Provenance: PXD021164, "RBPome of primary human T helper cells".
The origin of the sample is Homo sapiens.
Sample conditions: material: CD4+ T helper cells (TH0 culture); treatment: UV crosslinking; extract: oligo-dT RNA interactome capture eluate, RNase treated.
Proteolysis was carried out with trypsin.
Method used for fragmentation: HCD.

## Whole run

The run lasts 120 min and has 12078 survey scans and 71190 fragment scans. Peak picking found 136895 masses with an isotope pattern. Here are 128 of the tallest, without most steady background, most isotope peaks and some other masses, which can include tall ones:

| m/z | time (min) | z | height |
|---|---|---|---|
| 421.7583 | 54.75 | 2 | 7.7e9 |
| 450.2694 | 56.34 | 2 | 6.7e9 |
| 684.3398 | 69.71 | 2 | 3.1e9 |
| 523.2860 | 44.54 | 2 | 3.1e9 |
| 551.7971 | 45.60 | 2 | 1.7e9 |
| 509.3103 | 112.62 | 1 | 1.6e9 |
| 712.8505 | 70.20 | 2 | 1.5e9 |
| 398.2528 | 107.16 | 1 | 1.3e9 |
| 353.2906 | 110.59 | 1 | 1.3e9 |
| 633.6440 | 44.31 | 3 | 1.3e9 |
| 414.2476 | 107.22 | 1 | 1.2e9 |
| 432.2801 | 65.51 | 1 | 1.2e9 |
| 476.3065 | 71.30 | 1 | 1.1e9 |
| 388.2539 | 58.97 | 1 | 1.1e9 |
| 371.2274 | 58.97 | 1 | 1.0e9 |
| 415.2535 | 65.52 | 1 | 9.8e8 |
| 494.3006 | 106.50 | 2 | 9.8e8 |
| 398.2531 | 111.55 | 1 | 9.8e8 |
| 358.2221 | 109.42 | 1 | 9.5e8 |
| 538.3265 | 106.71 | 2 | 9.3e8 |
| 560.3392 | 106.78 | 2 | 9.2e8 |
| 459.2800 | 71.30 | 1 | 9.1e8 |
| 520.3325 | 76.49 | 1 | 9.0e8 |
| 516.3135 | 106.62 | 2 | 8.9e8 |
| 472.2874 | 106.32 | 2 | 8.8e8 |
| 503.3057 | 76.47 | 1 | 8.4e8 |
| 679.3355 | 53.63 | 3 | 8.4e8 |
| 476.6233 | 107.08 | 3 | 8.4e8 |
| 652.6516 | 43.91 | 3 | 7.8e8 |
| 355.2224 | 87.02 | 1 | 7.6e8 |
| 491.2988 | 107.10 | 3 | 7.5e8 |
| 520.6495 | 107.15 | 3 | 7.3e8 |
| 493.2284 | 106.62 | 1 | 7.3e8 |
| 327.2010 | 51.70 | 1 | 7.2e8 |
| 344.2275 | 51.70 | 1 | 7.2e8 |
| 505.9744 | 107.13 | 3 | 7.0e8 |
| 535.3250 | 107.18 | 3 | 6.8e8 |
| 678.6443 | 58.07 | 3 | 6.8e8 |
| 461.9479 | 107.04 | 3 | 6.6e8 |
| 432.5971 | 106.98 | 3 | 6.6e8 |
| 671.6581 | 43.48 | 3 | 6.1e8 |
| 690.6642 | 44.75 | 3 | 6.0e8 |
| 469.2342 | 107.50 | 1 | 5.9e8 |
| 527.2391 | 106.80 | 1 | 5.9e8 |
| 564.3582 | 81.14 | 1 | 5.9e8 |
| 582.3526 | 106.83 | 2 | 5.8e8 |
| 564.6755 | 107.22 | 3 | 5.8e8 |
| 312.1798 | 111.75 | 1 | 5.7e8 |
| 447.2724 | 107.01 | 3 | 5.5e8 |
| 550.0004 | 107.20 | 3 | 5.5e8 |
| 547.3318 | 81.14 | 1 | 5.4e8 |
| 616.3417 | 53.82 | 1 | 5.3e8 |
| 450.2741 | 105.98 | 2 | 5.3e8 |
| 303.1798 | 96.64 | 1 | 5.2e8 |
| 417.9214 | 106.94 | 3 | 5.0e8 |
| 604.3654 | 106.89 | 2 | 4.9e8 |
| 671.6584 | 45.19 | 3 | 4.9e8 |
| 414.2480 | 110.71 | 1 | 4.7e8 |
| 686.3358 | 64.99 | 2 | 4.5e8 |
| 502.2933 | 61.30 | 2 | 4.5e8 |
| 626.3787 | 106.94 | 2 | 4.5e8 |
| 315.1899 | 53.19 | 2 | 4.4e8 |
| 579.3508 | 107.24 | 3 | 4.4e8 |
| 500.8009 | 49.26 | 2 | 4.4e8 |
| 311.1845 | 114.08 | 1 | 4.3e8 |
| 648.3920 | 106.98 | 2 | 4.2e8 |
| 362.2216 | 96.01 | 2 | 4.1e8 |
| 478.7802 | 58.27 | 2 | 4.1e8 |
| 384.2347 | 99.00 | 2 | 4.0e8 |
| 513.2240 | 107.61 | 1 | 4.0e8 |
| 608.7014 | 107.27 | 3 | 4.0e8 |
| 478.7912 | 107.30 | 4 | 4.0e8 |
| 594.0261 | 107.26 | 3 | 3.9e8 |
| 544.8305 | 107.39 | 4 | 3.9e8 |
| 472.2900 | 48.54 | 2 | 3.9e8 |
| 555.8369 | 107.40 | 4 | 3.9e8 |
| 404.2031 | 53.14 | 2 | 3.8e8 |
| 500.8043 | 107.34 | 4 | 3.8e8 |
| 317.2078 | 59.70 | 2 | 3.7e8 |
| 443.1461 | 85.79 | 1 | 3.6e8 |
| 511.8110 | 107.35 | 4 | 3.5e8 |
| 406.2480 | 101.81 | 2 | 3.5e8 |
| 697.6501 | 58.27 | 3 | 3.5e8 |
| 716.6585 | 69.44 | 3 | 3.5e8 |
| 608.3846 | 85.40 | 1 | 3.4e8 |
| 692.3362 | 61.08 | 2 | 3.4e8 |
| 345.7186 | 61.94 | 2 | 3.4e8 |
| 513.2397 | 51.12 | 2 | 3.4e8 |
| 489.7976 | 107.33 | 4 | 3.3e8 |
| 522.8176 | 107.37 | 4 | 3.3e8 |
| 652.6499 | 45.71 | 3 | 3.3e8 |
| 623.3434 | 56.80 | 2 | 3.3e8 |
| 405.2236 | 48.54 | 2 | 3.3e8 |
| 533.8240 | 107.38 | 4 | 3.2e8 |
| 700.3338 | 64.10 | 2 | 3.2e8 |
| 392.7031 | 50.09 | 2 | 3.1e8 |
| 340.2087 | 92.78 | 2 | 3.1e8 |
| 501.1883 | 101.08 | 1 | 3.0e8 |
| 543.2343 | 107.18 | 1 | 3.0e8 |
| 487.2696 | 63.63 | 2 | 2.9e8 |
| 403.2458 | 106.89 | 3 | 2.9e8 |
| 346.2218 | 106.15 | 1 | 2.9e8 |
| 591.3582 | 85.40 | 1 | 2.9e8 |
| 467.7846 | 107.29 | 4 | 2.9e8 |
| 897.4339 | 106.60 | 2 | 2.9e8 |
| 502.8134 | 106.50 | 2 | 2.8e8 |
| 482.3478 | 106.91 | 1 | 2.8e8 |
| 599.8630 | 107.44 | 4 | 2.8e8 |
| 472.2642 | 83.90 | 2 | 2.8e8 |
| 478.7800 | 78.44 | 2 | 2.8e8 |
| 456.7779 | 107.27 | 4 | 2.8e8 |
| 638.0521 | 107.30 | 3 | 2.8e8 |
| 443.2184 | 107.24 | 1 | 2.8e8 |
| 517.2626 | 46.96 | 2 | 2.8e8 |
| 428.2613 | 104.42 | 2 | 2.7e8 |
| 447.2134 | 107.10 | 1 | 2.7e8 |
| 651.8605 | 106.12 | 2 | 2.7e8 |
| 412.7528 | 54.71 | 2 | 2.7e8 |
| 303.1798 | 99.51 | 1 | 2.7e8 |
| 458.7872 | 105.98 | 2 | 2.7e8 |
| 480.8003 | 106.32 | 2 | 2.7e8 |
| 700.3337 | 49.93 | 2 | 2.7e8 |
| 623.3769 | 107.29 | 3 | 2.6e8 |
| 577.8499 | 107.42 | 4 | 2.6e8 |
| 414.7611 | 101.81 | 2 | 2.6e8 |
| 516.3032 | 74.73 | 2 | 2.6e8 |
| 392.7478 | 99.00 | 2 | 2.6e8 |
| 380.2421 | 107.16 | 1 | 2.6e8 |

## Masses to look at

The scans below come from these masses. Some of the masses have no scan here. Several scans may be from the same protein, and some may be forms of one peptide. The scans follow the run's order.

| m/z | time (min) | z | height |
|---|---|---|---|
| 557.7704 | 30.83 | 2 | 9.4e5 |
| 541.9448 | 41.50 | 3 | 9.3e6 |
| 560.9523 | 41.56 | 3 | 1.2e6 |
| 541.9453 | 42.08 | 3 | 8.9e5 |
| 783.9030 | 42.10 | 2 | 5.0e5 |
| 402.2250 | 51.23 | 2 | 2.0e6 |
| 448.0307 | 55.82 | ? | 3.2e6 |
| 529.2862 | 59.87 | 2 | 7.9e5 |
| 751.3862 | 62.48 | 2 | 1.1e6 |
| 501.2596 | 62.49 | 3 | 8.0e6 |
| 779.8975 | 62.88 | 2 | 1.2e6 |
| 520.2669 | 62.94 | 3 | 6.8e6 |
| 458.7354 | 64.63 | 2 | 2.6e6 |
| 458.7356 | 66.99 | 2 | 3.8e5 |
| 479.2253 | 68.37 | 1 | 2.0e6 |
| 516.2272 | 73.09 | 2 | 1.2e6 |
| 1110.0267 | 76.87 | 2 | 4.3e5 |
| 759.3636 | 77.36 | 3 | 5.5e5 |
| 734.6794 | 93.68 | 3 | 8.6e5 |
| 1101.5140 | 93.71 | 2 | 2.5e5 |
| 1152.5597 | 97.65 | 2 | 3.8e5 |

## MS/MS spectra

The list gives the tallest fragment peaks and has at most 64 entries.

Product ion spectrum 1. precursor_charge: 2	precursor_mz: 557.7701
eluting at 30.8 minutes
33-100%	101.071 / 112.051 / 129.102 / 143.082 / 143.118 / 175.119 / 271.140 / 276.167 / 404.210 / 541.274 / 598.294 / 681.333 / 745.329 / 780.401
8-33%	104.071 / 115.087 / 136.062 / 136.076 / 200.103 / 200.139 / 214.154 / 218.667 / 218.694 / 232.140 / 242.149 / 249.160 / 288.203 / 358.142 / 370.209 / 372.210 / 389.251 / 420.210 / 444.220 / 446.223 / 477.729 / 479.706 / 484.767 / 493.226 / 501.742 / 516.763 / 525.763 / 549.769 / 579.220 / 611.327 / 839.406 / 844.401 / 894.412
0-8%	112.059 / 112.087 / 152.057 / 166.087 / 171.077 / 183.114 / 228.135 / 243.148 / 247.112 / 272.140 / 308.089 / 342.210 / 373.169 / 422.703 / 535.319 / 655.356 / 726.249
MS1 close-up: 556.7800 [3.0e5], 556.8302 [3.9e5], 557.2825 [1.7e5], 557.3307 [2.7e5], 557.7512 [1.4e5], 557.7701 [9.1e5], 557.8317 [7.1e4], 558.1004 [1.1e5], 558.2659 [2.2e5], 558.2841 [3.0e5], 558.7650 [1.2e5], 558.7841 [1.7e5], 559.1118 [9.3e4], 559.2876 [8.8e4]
Best match: AAQVM(ox)GPPD(cam)R (favoured, 75%) / something else (outside chance, 25%)
Peaks accounted for:
101.071: imm Q
112.087: imm R-NH3
115.087: a2
143.082: b2
175.119: y1
243.148: a3
271.140: b3
370.209: b4
373.169: y6^2
422.703: y7^2
444.220: y3
477.729: y8-H2O^2
541.274: y4
598.294: y5
681.333: y6-CH4SO
745.329: y6
780.401: y7-CH4SO
844.401: y7

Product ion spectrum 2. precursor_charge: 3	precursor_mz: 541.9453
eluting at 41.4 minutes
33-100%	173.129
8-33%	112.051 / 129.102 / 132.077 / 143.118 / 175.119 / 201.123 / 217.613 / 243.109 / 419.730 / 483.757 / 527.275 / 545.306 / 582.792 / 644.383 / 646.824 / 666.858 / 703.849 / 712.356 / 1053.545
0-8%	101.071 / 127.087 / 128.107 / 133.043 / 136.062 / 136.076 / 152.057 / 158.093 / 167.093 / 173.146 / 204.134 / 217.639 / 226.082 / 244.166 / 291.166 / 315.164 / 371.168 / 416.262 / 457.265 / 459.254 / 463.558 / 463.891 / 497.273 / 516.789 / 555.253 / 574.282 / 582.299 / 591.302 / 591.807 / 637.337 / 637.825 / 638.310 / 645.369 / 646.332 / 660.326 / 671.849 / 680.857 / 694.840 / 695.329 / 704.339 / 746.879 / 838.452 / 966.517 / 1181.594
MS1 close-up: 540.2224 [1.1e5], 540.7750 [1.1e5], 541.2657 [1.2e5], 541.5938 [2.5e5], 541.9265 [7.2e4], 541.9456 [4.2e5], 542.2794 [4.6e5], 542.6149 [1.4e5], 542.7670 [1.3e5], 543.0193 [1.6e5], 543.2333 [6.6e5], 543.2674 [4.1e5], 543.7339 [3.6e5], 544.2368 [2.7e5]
Best match: SINQQSGAH(cam)VELQR (favoured, 75%) / something else (outside chance, 25%)
Peaks accounted for:
101.071: imm Q
158.093: y1-NH3
173.129: a2
175.119: y1
201.123: b2
243.109: NQ internal
315.164: b3
371.168: NQQ internal
416.262: y3
419.730: y6^2
483.757: y8^2
527.275: y9^2
545.306: y4
582.299: y10-H2O^2
582.792: y10-NH3^2
591.302: y10^2
591.807: y10^2 iso1
646.332: y11-H2O^2
646.824: y11-NH3^2
703.849: y12-NH3^2
712.356: y12^2
838.452: y6
966.517: y8
1053.545: y9
1181.594: y10

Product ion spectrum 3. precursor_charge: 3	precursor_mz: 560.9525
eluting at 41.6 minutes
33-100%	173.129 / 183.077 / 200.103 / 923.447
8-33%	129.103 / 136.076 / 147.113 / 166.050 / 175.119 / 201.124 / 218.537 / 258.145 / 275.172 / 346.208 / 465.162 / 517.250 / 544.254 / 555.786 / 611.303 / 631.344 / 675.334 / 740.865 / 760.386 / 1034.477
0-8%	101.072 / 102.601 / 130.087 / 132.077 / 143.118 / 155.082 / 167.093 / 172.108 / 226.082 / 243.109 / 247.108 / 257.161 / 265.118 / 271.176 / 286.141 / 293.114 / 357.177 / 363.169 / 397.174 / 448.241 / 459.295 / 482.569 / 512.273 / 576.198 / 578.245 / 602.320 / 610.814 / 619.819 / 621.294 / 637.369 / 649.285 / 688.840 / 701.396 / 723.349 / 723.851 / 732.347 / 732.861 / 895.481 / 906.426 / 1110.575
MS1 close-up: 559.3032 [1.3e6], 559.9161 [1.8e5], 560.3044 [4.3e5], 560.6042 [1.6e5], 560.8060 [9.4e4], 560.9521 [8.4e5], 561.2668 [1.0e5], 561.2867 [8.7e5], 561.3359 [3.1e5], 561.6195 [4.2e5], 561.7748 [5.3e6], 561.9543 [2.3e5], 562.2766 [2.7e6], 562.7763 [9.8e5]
Best match: SINQQSGAHVELQRN (uncertain, 45%) / something else (uncertain, 55%)
Peaks accounted for:
101.072: imm Q
173.129: a2
201.124: b2
448.241: y7^2
512.273: y9^2
555.786: y10^2
610.814: y11-H2O^2
611.303: y11-NH3^2
619.819: y11^2
675.334: y12-NH3^2
732.347: y13-NH3^2
740.865: y13^2
895.481: y7
923.447: b9
1110.575: y10

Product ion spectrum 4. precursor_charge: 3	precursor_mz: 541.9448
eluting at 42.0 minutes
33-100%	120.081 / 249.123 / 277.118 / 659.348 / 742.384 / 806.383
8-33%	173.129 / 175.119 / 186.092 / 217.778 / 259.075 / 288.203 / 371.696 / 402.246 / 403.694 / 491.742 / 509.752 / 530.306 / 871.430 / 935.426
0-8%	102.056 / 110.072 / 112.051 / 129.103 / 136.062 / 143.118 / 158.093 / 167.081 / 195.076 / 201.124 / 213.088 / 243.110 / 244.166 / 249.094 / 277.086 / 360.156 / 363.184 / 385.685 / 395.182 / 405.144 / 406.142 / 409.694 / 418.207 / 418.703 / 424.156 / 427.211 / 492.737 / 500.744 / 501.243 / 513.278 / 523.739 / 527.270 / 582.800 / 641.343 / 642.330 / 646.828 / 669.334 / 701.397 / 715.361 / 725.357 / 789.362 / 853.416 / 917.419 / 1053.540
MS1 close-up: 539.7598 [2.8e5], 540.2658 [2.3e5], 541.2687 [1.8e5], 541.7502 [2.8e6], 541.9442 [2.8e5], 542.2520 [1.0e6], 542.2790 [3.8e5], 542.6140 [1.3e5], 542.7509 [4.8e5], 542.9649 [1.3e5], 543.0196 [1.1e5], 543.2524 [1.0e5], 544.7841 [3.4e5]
Best match: unknown

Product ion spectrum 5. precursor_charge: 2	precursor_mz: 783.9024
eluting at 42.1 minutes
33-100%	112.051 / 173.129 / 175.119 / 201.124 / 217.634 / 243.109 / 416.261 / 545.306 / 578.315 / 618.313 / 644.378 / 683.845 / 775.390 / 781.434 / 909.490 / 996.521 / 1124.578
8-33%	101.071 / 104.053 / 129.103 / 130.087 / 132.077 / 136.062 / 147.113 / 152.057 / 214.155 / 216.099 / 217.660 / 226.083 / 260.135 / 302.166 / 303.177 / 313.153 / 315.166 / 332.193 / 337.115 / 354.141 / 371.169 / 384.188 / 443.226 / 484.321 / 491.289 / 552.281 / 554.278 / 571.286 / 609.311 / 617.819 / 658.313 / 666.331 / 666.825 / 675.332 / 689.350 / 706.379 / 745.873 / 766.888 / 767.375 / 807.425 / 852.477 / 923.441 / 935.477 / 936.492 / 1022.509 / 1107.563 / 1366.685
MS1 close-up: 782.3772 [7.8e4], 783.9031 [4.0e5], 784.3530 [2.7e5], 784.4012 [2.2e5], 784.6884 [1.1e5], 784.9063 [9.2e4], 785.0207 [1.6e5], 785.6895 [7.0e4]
Best match: SINQQSGAHVELQR (secure, 99%)
Peaks accounted for:
101.071: imm Q
173.129: a2
175.119: y1
201.124: b2
216.099: QS internal
243.109: NQ internal
303.177: y2
315.166: b3
371.169: NQQ internal
416.261: y3
443.226: b4
545.306: y4
554.278: y10-NH3^2
571.286: b5
617.819: y11-H2O^2
618.313: y11-NH3^2
644.378: y5
658.313: b6
675.332: y12-NH3^2
683.845: y12^2
775.390: precursor-NH3^2
781.434: y6
852.477: y7
909.490: y8
923.441: b9
996.521: y9
1022.509: b10
1107.563: y10-NH3
1124.578: y10
1366.685: y12
Looks chimeric with: APNTPASGANGDGSMSQTQSGSTVK, charge 3, m/z 784.02; its peaks: y1 147.113, b4 384.188, b6 552.281, y6 578.315, y8 807.425, y9 935.477

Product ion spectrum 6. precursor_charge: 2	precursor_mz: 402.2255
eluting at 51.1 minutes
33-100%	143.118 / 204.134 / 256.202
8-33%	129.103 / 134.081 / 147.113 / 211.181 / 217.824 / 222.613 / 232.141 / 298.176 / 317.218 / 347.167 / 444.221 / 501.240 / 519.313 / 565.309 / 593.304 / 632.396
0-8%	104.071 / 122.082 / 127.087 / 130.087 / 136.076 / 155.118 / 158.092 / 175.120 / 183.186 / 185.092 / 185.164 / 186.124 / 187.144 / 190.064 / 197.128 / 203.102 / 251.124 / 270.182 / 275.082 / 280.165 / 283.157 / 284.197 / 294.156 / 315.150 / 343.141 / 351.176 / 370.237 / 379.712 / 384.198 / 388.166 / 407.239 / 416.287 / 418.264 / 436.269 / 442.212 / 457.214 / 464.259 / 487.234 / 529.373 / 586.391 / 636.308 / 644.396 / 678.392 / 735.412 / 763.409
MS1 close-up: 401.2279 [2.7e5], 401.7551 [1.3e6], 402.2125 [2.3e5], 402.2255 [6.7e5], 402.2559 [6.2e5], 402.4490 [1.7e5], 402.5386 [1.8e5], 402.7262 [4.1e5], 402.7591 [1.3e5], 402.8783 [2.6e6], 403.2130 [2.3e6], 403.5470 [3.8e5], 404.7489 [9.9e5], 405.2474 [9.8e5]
Best match: (cam)-C(cam)GLVIGK (probable, 90%)
Peaks accounted for:
129.103: y1-H2O
130.087: y1-NH3
147.113: y1
186.124: y2-H2O
190.064: a1
204.134: y2
275.082: b2
317.218: y3
388.166: b3
416.287: y4
487.234: b4
529.373: y5
586.391: y6

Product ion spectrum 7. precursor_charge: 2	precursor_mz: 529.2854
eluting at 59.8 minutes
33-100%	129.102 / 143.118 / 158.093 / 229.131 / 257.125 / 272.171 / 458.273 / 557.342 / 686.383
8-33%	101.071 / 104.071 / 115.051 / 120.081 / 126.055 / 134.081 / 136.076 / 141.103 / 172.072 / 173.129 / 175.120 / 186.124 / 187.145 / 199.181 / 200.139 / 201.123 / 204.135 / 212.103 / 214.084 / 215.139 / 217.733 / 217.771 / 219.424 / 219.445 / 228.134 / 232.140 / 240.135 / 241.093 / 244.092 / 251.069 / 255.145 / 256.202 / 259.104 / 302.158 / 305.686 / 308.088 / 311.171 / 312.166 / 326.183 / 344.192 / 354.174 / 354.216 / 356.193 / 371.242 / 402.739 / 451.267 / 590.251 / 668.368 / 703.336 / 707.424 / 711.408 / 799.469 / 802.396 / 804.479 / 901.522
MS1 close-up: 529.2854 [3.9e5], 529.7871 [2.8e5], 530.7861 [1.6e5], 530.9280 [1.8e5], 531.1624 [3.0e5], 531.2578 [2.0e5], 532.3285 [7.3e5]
Best match: GGGSIEVSVPR (secure, 99%)
Peaks accounted for:
115.051: b2
158.093: y1-NH3
172.072: b3
175.120: y1
241.093: b4-H2O
255.145: y2-NH3
259.104: b4
272.171: y2
354.174: b5-H2O
354.216: y3-NH3
371.242: y3
458.273: y4
557.342: y5
668.368: y6-H2O
686.383: y6
799.469: y7

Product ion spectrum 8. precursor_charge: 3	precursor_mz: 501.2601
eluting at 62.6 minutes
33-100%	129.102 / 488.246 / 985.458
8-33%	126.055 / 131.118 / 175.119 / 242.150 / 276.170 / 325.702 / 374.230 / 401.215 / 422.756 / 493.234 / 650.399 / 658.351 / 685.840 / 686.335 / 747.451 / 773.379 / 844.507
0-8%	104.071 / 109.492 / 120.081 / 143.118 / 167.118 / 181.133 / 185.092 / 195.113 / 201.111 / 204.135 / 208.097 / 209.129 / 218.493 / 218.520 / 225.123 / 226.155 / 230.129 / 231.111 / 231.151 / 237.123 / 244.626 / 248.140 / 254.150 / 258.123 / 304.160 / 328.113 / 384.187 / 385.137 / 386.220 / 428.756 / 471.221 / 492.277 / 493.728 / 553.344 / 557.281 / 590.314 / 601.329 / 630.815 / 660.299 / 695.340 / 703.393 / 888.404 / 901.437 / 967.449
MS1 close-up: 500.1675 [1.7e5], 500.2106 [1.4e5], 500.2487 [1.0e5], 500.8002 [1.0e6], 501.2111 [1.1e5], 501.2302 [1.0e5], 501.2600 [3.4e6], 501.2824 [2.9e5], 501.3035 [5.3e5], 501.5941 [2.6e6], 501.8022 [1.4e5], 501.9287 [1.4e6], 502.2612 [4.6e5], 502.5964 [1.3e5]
Best match: IQFKPDDGISPER (secure, 99%)
Peaks accounted for:
120.081: imm F
175.119: y1
185.092: SP internal
201.111: y3^2
225.123: b2-NH3
226.155: KP internal
242.150: b2
244.626: y4^2
276.170: FK internal
304.160: y2
328.113: PDD internal
384.187: y3-NH3
385.137: PDDG internal
401.215: y3
471.221: y4-NH3
488.246: y4
493.234: y9^2
557.281: y10^2
601.329: y5
630.815: y11^2
658.351: y6
685.840: y12-H2O^2
686.335: y12-NH3^2
773.379: y7
888.404: y8
901.437: b8
967.449: y9-H2O
985.458: y9

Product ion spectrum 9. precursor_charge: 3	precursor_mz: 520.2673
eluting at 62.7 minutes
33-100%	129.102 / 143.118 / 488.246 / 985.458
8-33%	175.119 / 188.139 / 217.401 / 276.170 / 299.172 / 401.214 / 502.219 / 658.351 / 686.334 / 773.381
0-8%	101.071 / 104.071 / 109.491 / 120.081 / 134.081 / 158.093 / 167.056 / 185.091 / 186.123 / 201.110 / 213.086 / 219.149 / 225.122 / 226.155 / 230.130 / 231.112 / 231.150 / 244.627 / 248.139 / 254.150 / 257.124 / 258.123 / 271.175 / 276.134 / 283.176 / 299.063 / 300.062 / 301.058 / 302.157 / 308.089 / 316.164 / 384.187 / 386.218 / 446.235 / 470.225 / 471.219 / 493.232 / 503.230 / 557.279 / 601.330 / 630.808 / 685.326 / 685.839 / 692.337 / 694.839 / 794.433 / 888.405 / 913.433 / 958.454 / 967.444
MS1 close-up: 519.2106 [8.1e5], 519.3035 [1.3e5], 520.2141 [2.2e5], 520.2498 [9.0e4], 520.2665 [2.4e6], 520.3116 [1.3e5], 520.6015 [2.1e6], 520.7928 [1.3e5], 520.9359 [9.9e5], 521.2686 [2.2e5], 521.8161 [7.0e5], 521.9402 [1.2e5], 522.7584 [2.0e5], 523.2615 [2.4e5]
Against scan 8, the neutral mass is about 57.02 Da heavier. The peaks in common include that scan's y5, y6, y7, y8, y9, y9^2, y10^2 and y11^2. Shifted by that mass: that scan's b2 to 299.172, b8 to 958.454.
Best match: (cam)-IQFKPDDGISPER (probable, 90%)
Peaks accounted for:
101.071: imm Q
120.081: imm F
143.118: a1
158.093: y1-NH3
175.119: y1
185.091: SP internal
201.110: y3^2
213.086: PD internal
226.155: KP internal
244.627: y4^2
248.139: QF-CO internal
271.175: a2
276.134: QF internal
276.170: FK internal
299.172: b2
384.187: y3-NH3
401.214: y3
446.235: b3
471.219: y4-NH3
488.246: y4
493.232: y9^2
557.279: y10^2
601.330: y5
630.808: y11^2
658.351: y6
685.839: y12-H2O^2
686.334: y12-NH3^2
694.839: y12^2
773.381: y7
888.405: y8
958.454: b8
967.444: y9-H2O
985.458: y9

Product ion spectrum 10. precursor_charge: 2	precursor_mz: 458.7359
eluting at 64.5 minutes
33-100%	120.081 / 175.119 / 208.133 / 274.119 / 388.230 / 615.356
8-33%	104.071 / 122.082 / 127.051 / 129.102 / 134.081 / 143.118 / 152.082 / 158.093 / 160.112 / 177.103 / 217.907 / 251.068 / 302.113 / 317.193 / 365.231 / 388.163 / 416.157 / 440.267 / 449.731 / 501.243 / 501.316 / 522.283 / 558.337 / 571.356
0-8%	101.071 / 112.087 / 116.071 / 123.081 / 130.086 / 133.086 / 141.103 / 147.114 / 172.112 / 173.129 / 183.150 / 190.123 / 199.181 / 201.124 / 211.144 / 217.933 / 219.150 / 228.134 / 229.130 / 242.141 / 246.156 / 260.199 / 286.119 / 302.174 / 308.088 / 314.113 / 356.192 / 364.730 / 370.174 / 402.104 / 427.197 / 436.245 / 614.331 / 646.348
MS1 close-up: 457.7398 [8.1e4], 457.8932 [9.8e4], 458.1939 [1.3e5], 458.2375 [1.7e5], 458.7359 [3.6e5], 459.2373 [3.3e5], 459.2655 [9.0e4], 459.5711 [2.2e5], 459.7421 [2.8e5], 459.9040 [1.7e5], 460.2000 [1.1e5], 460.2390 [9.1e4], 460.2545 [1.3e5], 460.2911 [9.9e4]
Best match: D(-h2o)GFGGLAAAR (probable, 85%) / something else (outside chance, 15%)
Peaks accounted for:
112.087: imm R-NH3
120.081: imm F
127.051: a2
158.093: y1-NH3
175.119: y1
228.134: GGL internal
229.130: y2-NH3
246.156: y2
274.119: a3
302.113: b3
317.193: y3
388.163: a5
388.230: y4
416.157: b5
449.731: precursor-H2O^2
501.316: y5
558.337: y6
615.356: y7

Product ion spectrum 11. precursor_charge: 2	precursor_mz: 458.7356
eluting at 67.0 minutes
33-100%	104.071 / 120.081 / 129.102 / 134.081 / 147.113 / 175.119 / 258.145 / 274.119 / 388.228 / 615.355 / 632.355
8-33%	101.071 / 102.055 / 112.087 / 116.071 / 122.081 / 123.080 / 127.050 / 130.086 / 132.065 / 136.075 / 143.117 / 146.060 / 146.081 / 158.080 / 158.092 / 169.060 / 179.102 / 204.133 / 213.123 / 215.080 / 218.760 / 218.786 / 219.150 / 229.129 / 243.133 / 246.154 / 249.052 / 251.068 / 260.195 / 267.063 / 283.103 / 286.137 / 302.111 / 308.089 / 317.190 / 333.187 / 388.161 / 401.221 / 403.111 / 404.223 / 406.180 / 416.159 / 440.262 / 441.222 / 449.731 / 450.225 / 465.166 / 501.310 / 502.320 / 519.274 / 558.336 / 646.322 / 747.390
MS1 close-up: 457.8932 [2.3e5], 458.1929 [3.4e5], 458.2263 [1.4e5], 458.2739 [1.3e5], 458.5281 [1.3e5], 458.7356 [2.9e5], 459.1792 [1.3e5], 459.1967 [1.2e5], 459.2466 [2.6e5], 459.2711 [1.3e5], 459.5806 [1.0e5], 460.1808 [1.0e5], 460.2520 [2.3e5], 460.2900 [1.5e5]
The same precursor as scan 10, but 2 min later. The peaks in common include that scan's b5, y1, y2, y3, y4, y5, y6 and y7.
Best match: D(-h2o)GFGGLAAAR (probable, 85%) / something else (outside chance, 15%)
Peaks accounted for:
112.087: imm R-NH3
120.081: imm F
127.050: a2
158.092: y1-NH3
175.119: y1
229.129: y2-NH3
246.154: y2
274.119: a3
302.111: b3
317.190: y3
388.161: a5
388.228: y4
416.159: b5
449.731: precursor-H2O^2
450.225: precursor-NH3^2
501.310: y5
558.336: y6
615.355: y7

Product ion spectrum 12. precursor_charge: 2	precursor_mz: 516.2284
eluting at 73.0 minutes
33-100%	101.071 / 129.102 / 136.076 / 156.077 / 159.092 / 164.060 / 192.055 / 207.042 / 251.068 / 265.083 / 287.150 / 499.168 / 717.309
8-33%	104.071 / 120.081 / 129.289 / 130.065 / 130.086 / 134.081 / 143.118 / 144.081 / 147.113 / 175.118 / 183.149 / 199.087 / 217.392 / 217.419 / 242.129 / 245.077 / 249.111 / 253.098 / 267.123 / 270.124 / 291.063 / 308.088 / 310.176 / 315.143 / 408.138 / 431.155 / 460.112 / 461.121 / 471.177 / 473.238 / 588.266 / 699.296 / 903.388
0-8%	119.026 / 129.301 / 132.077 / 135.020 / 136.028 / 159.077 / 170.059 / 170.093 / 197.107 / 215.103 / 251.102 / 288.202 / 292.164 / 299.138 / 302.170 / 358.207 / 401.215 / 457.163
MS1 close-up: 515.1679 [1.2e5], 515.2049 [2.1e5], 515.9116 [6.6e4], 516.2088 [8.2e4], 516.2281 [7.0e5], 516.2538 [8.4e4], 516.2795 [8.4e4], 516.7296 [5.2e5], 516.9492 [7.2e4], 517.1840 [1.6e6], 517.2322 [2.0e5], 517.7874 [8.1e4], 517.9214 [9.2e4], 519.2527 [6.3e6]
Best match: (cam)-AWEDYYK (probable, 85%) / something else (outside chance, 15%)
Peaks accounted for:
101.071: a1
129.102: y1-H2O
130.086: y1-NH3
136.076: imm Y
147.113: y1
159.092: imm W
287.150: a2
292.164: y2-H2O
310.176: y2
315.143: b2
408.138: EDY internal
431.155: WED internal
473.238: y3
588.266: y4
699.296: y5-H2O
717.309: y5
903.388: y6

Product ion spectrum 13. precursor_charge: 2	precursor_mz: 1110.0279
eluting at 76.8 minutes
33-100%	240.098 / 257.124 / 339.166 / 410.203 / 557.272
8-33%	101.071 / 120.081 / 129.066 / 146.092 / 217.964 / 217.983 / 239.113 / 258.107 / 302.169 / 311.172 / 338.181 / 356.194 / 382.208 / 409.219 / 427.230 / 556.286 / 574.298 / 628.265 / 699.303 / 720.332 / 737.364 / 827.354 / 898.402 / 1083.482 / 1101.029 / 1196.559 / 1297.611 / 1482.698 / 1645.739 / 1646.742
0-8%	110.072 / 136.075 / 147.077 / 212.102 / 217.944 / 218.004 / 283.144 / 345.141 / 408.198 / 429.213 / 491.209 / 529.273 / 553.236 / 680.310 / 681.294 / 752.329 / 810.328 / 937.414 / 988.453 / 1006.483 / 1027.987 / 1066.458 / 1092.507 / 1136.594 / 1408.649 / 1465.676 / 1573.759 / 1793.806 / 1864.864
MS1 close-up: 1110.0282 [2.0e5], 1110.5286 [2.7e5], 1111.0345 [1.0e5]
Best match: QQVAFYGQTLGQAQAHSQEQ (secure, 99%)
Peaks accounted for:
101.071: a1
110.072: imm H
120.081: imm F
129.066: y1-H2O
136.075: imm Y
147.077: y1
239.113: b2-H2O
240.098: b2-NH3
257.124: b2
258.107: y2-H2O
338.181: b3-H2O
339.166: b3-NH3
345.141: SQE internal
356.194: b3
408.198: AQAH internal
409.219: b4-H2O
410.203: b4-NH3
427.230: b4
491.209: y4
556.286: b5-H2O
557.272: b5-NH3
574.298: b5
628.265: y5
681.294: y6-H2O
699.303: y6
720.332: b6-NH3
737.364: b6
810.328: y7-NH3
827.354: y7
898.402: y8
1006.483: b9-NH3
1027.987: b19-H2O^2
1066.458: y10-NH3
1083.482: y10
1101.029: precursor-H2O^2
1136.594: b10
1196.559: y11
1297.611: y12
1408.649: y13-NH3
1465.676: y14-NH3
1482.698: y14
1573.759: b15-H2O
1645.739: y15
1646.742: y15 iso1

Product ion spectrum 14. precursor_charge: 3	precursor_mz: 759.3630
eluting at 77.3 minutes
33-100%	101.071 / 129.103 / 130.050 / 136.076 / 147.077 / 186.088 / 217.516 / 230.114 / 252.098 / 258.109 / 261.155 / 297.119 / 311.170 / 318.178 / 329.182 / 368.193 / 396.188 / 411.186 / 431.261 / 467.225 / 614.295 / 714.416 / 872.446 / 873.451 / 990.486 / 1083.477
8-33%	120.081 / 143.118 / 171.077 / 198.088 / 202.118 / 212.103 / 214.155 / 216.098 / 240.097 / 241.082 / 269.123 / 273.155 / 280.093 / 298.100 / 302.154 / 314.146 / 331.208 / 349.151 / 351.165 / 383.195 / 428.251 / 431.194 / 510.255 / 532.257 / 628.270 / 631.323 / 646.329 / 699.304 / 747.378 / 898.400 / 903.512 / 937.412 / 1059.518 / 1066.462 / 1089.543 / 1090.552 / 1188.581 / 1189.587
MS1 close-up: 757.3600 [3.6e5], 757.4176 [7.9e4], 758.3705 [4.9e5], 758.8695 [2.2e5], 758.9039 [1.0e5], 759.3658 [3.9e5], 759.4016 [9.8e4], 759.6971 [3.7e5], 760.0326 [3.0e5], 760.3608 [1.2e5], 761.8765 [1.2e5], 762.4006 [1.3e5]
Best match: (cam)-QQVAFYGQTLGQAQAHSQEQ (outside chance, 25%) / something else (favoured, 75%)
Peaks accounted for:
101.071: imm Q
120.081: imm F
130.050: y1-NH3
136.076: imm Y
147.077: y1
186.088: b1
258.109: y2-H2O
297.119: b2-NH3
314.146: b2
349.151: YGQ internal
396.188: b3-NH3
467.225: b4-NH3
614.295: b5-NH3
628.270: y5
631.323: b5
699.304: y6
898.400: y8
1066.462: y10-NH3
1083.477: y10

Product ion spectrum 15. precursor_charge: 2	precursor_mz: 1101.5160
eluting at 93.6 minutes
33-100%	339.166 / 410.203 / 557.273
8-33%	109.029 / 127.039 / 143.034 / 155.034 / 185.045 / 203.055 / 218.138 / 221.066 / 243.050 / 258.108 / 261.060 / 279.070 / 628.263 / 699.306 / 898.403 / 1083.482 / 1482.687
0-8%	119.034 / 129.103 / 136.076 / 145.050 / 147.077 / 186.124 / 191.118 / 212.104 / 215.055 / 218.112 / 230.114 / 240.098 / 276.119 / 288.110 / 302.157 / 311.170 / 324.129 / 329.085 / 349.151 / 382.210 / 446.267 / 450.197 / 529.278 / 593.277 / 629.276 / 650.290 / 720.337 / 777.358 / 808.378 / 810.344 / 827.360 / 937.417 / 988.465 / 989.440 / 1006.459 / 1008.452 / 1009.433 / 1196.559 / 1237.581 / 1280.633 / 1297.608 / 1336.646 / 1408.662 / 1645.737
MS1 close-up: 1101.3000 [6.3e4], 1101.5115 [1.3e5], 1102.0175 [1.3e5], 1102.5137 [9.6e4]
Against scan 13, this peptide measures about 17.02 Da lighter. Shared peaks include scan 13's y6, y7, y8, y10, y11, y12, y14 and y15. Shifted by that mass: that scan's b2 to 240.098, b3 to 339.166, b4 to 410.203, b5 to 557.273, b6 to 720.337.
Best match: (pyro)-QQVAFYGQTLGQAQAHSQEQ (secure, 99%)
Peaks accounted for:
136.076: imm Y
147.077: y1
212.104: a2
230.114: QT internal
240.098: b2
258.108: y2-H2O
276.119: y2
311.170: a3
339.166: b3
349.151: YGQ internal
382.210: a4
410.203: b4
450.197: YGQT internal
529.278: a5
557.273: b5
628.263: y5
699.306: y6
720.337: b6
777.358: b7
810.344: y7-NH3
827.360: y7
898.403: y8
988.465: b9-H2O
989.440: b9-NH3
1006.459: b9
1008.452: y9-H2O
1009.433: y9-NH3
1083.482: y10
1196.559: y11
1297.608: y12
1408.662: y13-NH3
1482.687: y14
1645.737: y15

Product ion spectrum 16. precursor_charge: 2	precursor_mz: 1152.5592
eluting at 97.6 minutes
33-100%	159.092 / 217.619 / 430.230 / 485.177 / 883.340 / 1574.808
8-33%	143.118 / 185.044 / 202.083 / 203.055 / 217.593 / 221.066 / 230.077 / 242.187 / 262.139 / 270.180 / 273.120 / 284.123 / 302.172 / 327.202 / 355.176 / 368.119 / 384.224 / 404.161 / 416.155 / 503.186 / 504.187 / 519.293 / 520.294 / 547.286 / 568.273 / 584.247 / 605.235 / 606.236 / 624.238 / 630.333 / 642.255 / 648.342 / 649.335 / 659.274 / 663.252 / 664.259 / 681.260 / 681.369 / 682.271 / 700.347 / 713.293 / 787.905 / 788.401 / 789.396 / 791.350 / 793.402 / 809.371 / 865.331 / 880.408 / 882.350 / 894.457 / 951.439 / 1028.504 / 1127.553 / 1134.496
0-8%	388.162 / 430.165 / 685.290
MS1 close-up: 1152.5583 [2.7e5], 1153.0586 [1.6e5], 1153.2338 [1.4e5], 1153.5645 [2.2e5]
Best match: (cam)-GDWSVGAPGGVQEITYTVPADK (outside chance, 35%) / GD(cam)WSVGAPGGVQEITYTVPADK (outside chance, 5%) / something else (uncertain, 60%)
Fragments explained for the first candidate:
159.092: imm W
202.083: a2
230.077: b2
262.139: y2
284.123: PAD internal
388.162: a3
416.155: b3
430.230: y4
485.177: b4-H2O
503.186: b4
568.273: PGGVQE internal
584.247: b5-H2O
659.274: b6
787.905: y15^2
788.401: y15^2 iso1
793.402: y7
894.457: y8
1574.808: y15

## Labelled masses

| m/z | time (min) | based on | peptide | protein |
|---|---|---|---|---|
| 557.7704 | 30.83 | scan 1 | AAQVM(ox)GPPD(cam)R (uncertain) | FUBP3, if the peptide is right |
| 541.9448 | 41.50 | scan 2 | SINQQSGAH(cam)VELQR (uncertain) | FUBP3, if the peptide is right |
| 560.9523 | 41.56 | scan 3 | SINQQSGAHVELQRN (only a guess) | FUBP3, if the peptide is right |
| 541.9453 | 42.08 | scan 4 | unlabelled | - |
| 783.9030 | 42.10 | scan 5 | SINQQSGAHVELQR | FUBP3 |
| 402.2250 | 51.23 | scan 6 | (cam)-C(cam)GLVIGK | FUBP3 |
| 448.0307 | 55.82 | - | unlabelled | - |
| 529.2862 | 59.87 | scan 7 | GGGSIEVSVPR | FUBP3 |
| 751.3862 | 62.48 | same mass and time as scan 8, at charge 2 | IQFKPDDGISPER | FUBP3 |
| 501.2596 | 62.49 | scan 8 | IQFKPDDGISPER | FUBP3 |
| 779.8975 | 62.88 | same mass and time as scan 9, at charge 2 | (cam)-IQFKPDDGISPER | FUBP3 |
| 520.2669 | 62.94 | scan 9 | (cam)-IQFKPDDGISPER | FUBP3 |
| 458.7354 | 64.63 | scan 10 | D(-h2o)GFGGLAAAR | FUBP3 |
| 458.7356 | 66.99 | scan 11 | D(-h2o)GFGGLAAAR | FUBP3 |
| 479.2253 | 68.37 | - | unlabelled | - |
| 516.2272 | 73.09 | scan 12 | (cam)-AWEDYYK | FUBP3 |
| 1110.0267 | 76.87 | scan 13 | QQVAFYGQTLGQAQAHSQEQ | FUBP3 |
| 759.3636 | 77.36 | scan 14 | (cam)-QQVAFYGQTLGQAQAHSQEQ (only a guess) | FUBP3, if the peptide is right |
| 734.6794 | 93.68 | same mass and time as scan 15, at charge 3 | (pyro)-QQVAFYGQTLGQAQAHSQEQ | FUBP3 |
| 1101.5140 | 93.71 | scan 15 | (pyro)-QQVAFYGQTLGQAQAHSQEQ | FUBP3 |
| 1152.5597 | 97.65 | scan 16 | (cam)-GDWSVGAPGGVQEITYTVPADK (only a guess) | FUBP3, if the peptide is right |

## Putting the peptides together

- Scans 5, 6, 7, 8, 9, 10, 11, 12, 13 and 15: 7 peptides of Far upstream element-binding protein 3 (FUBP3, Q96I24). These scans cover residues 252-262, 287-299, 328-337, 366-372, 379-392, 519-525 and 553-572 of its 572 residues. Scans 1, 2, 3, 14 and 16 may belong here too.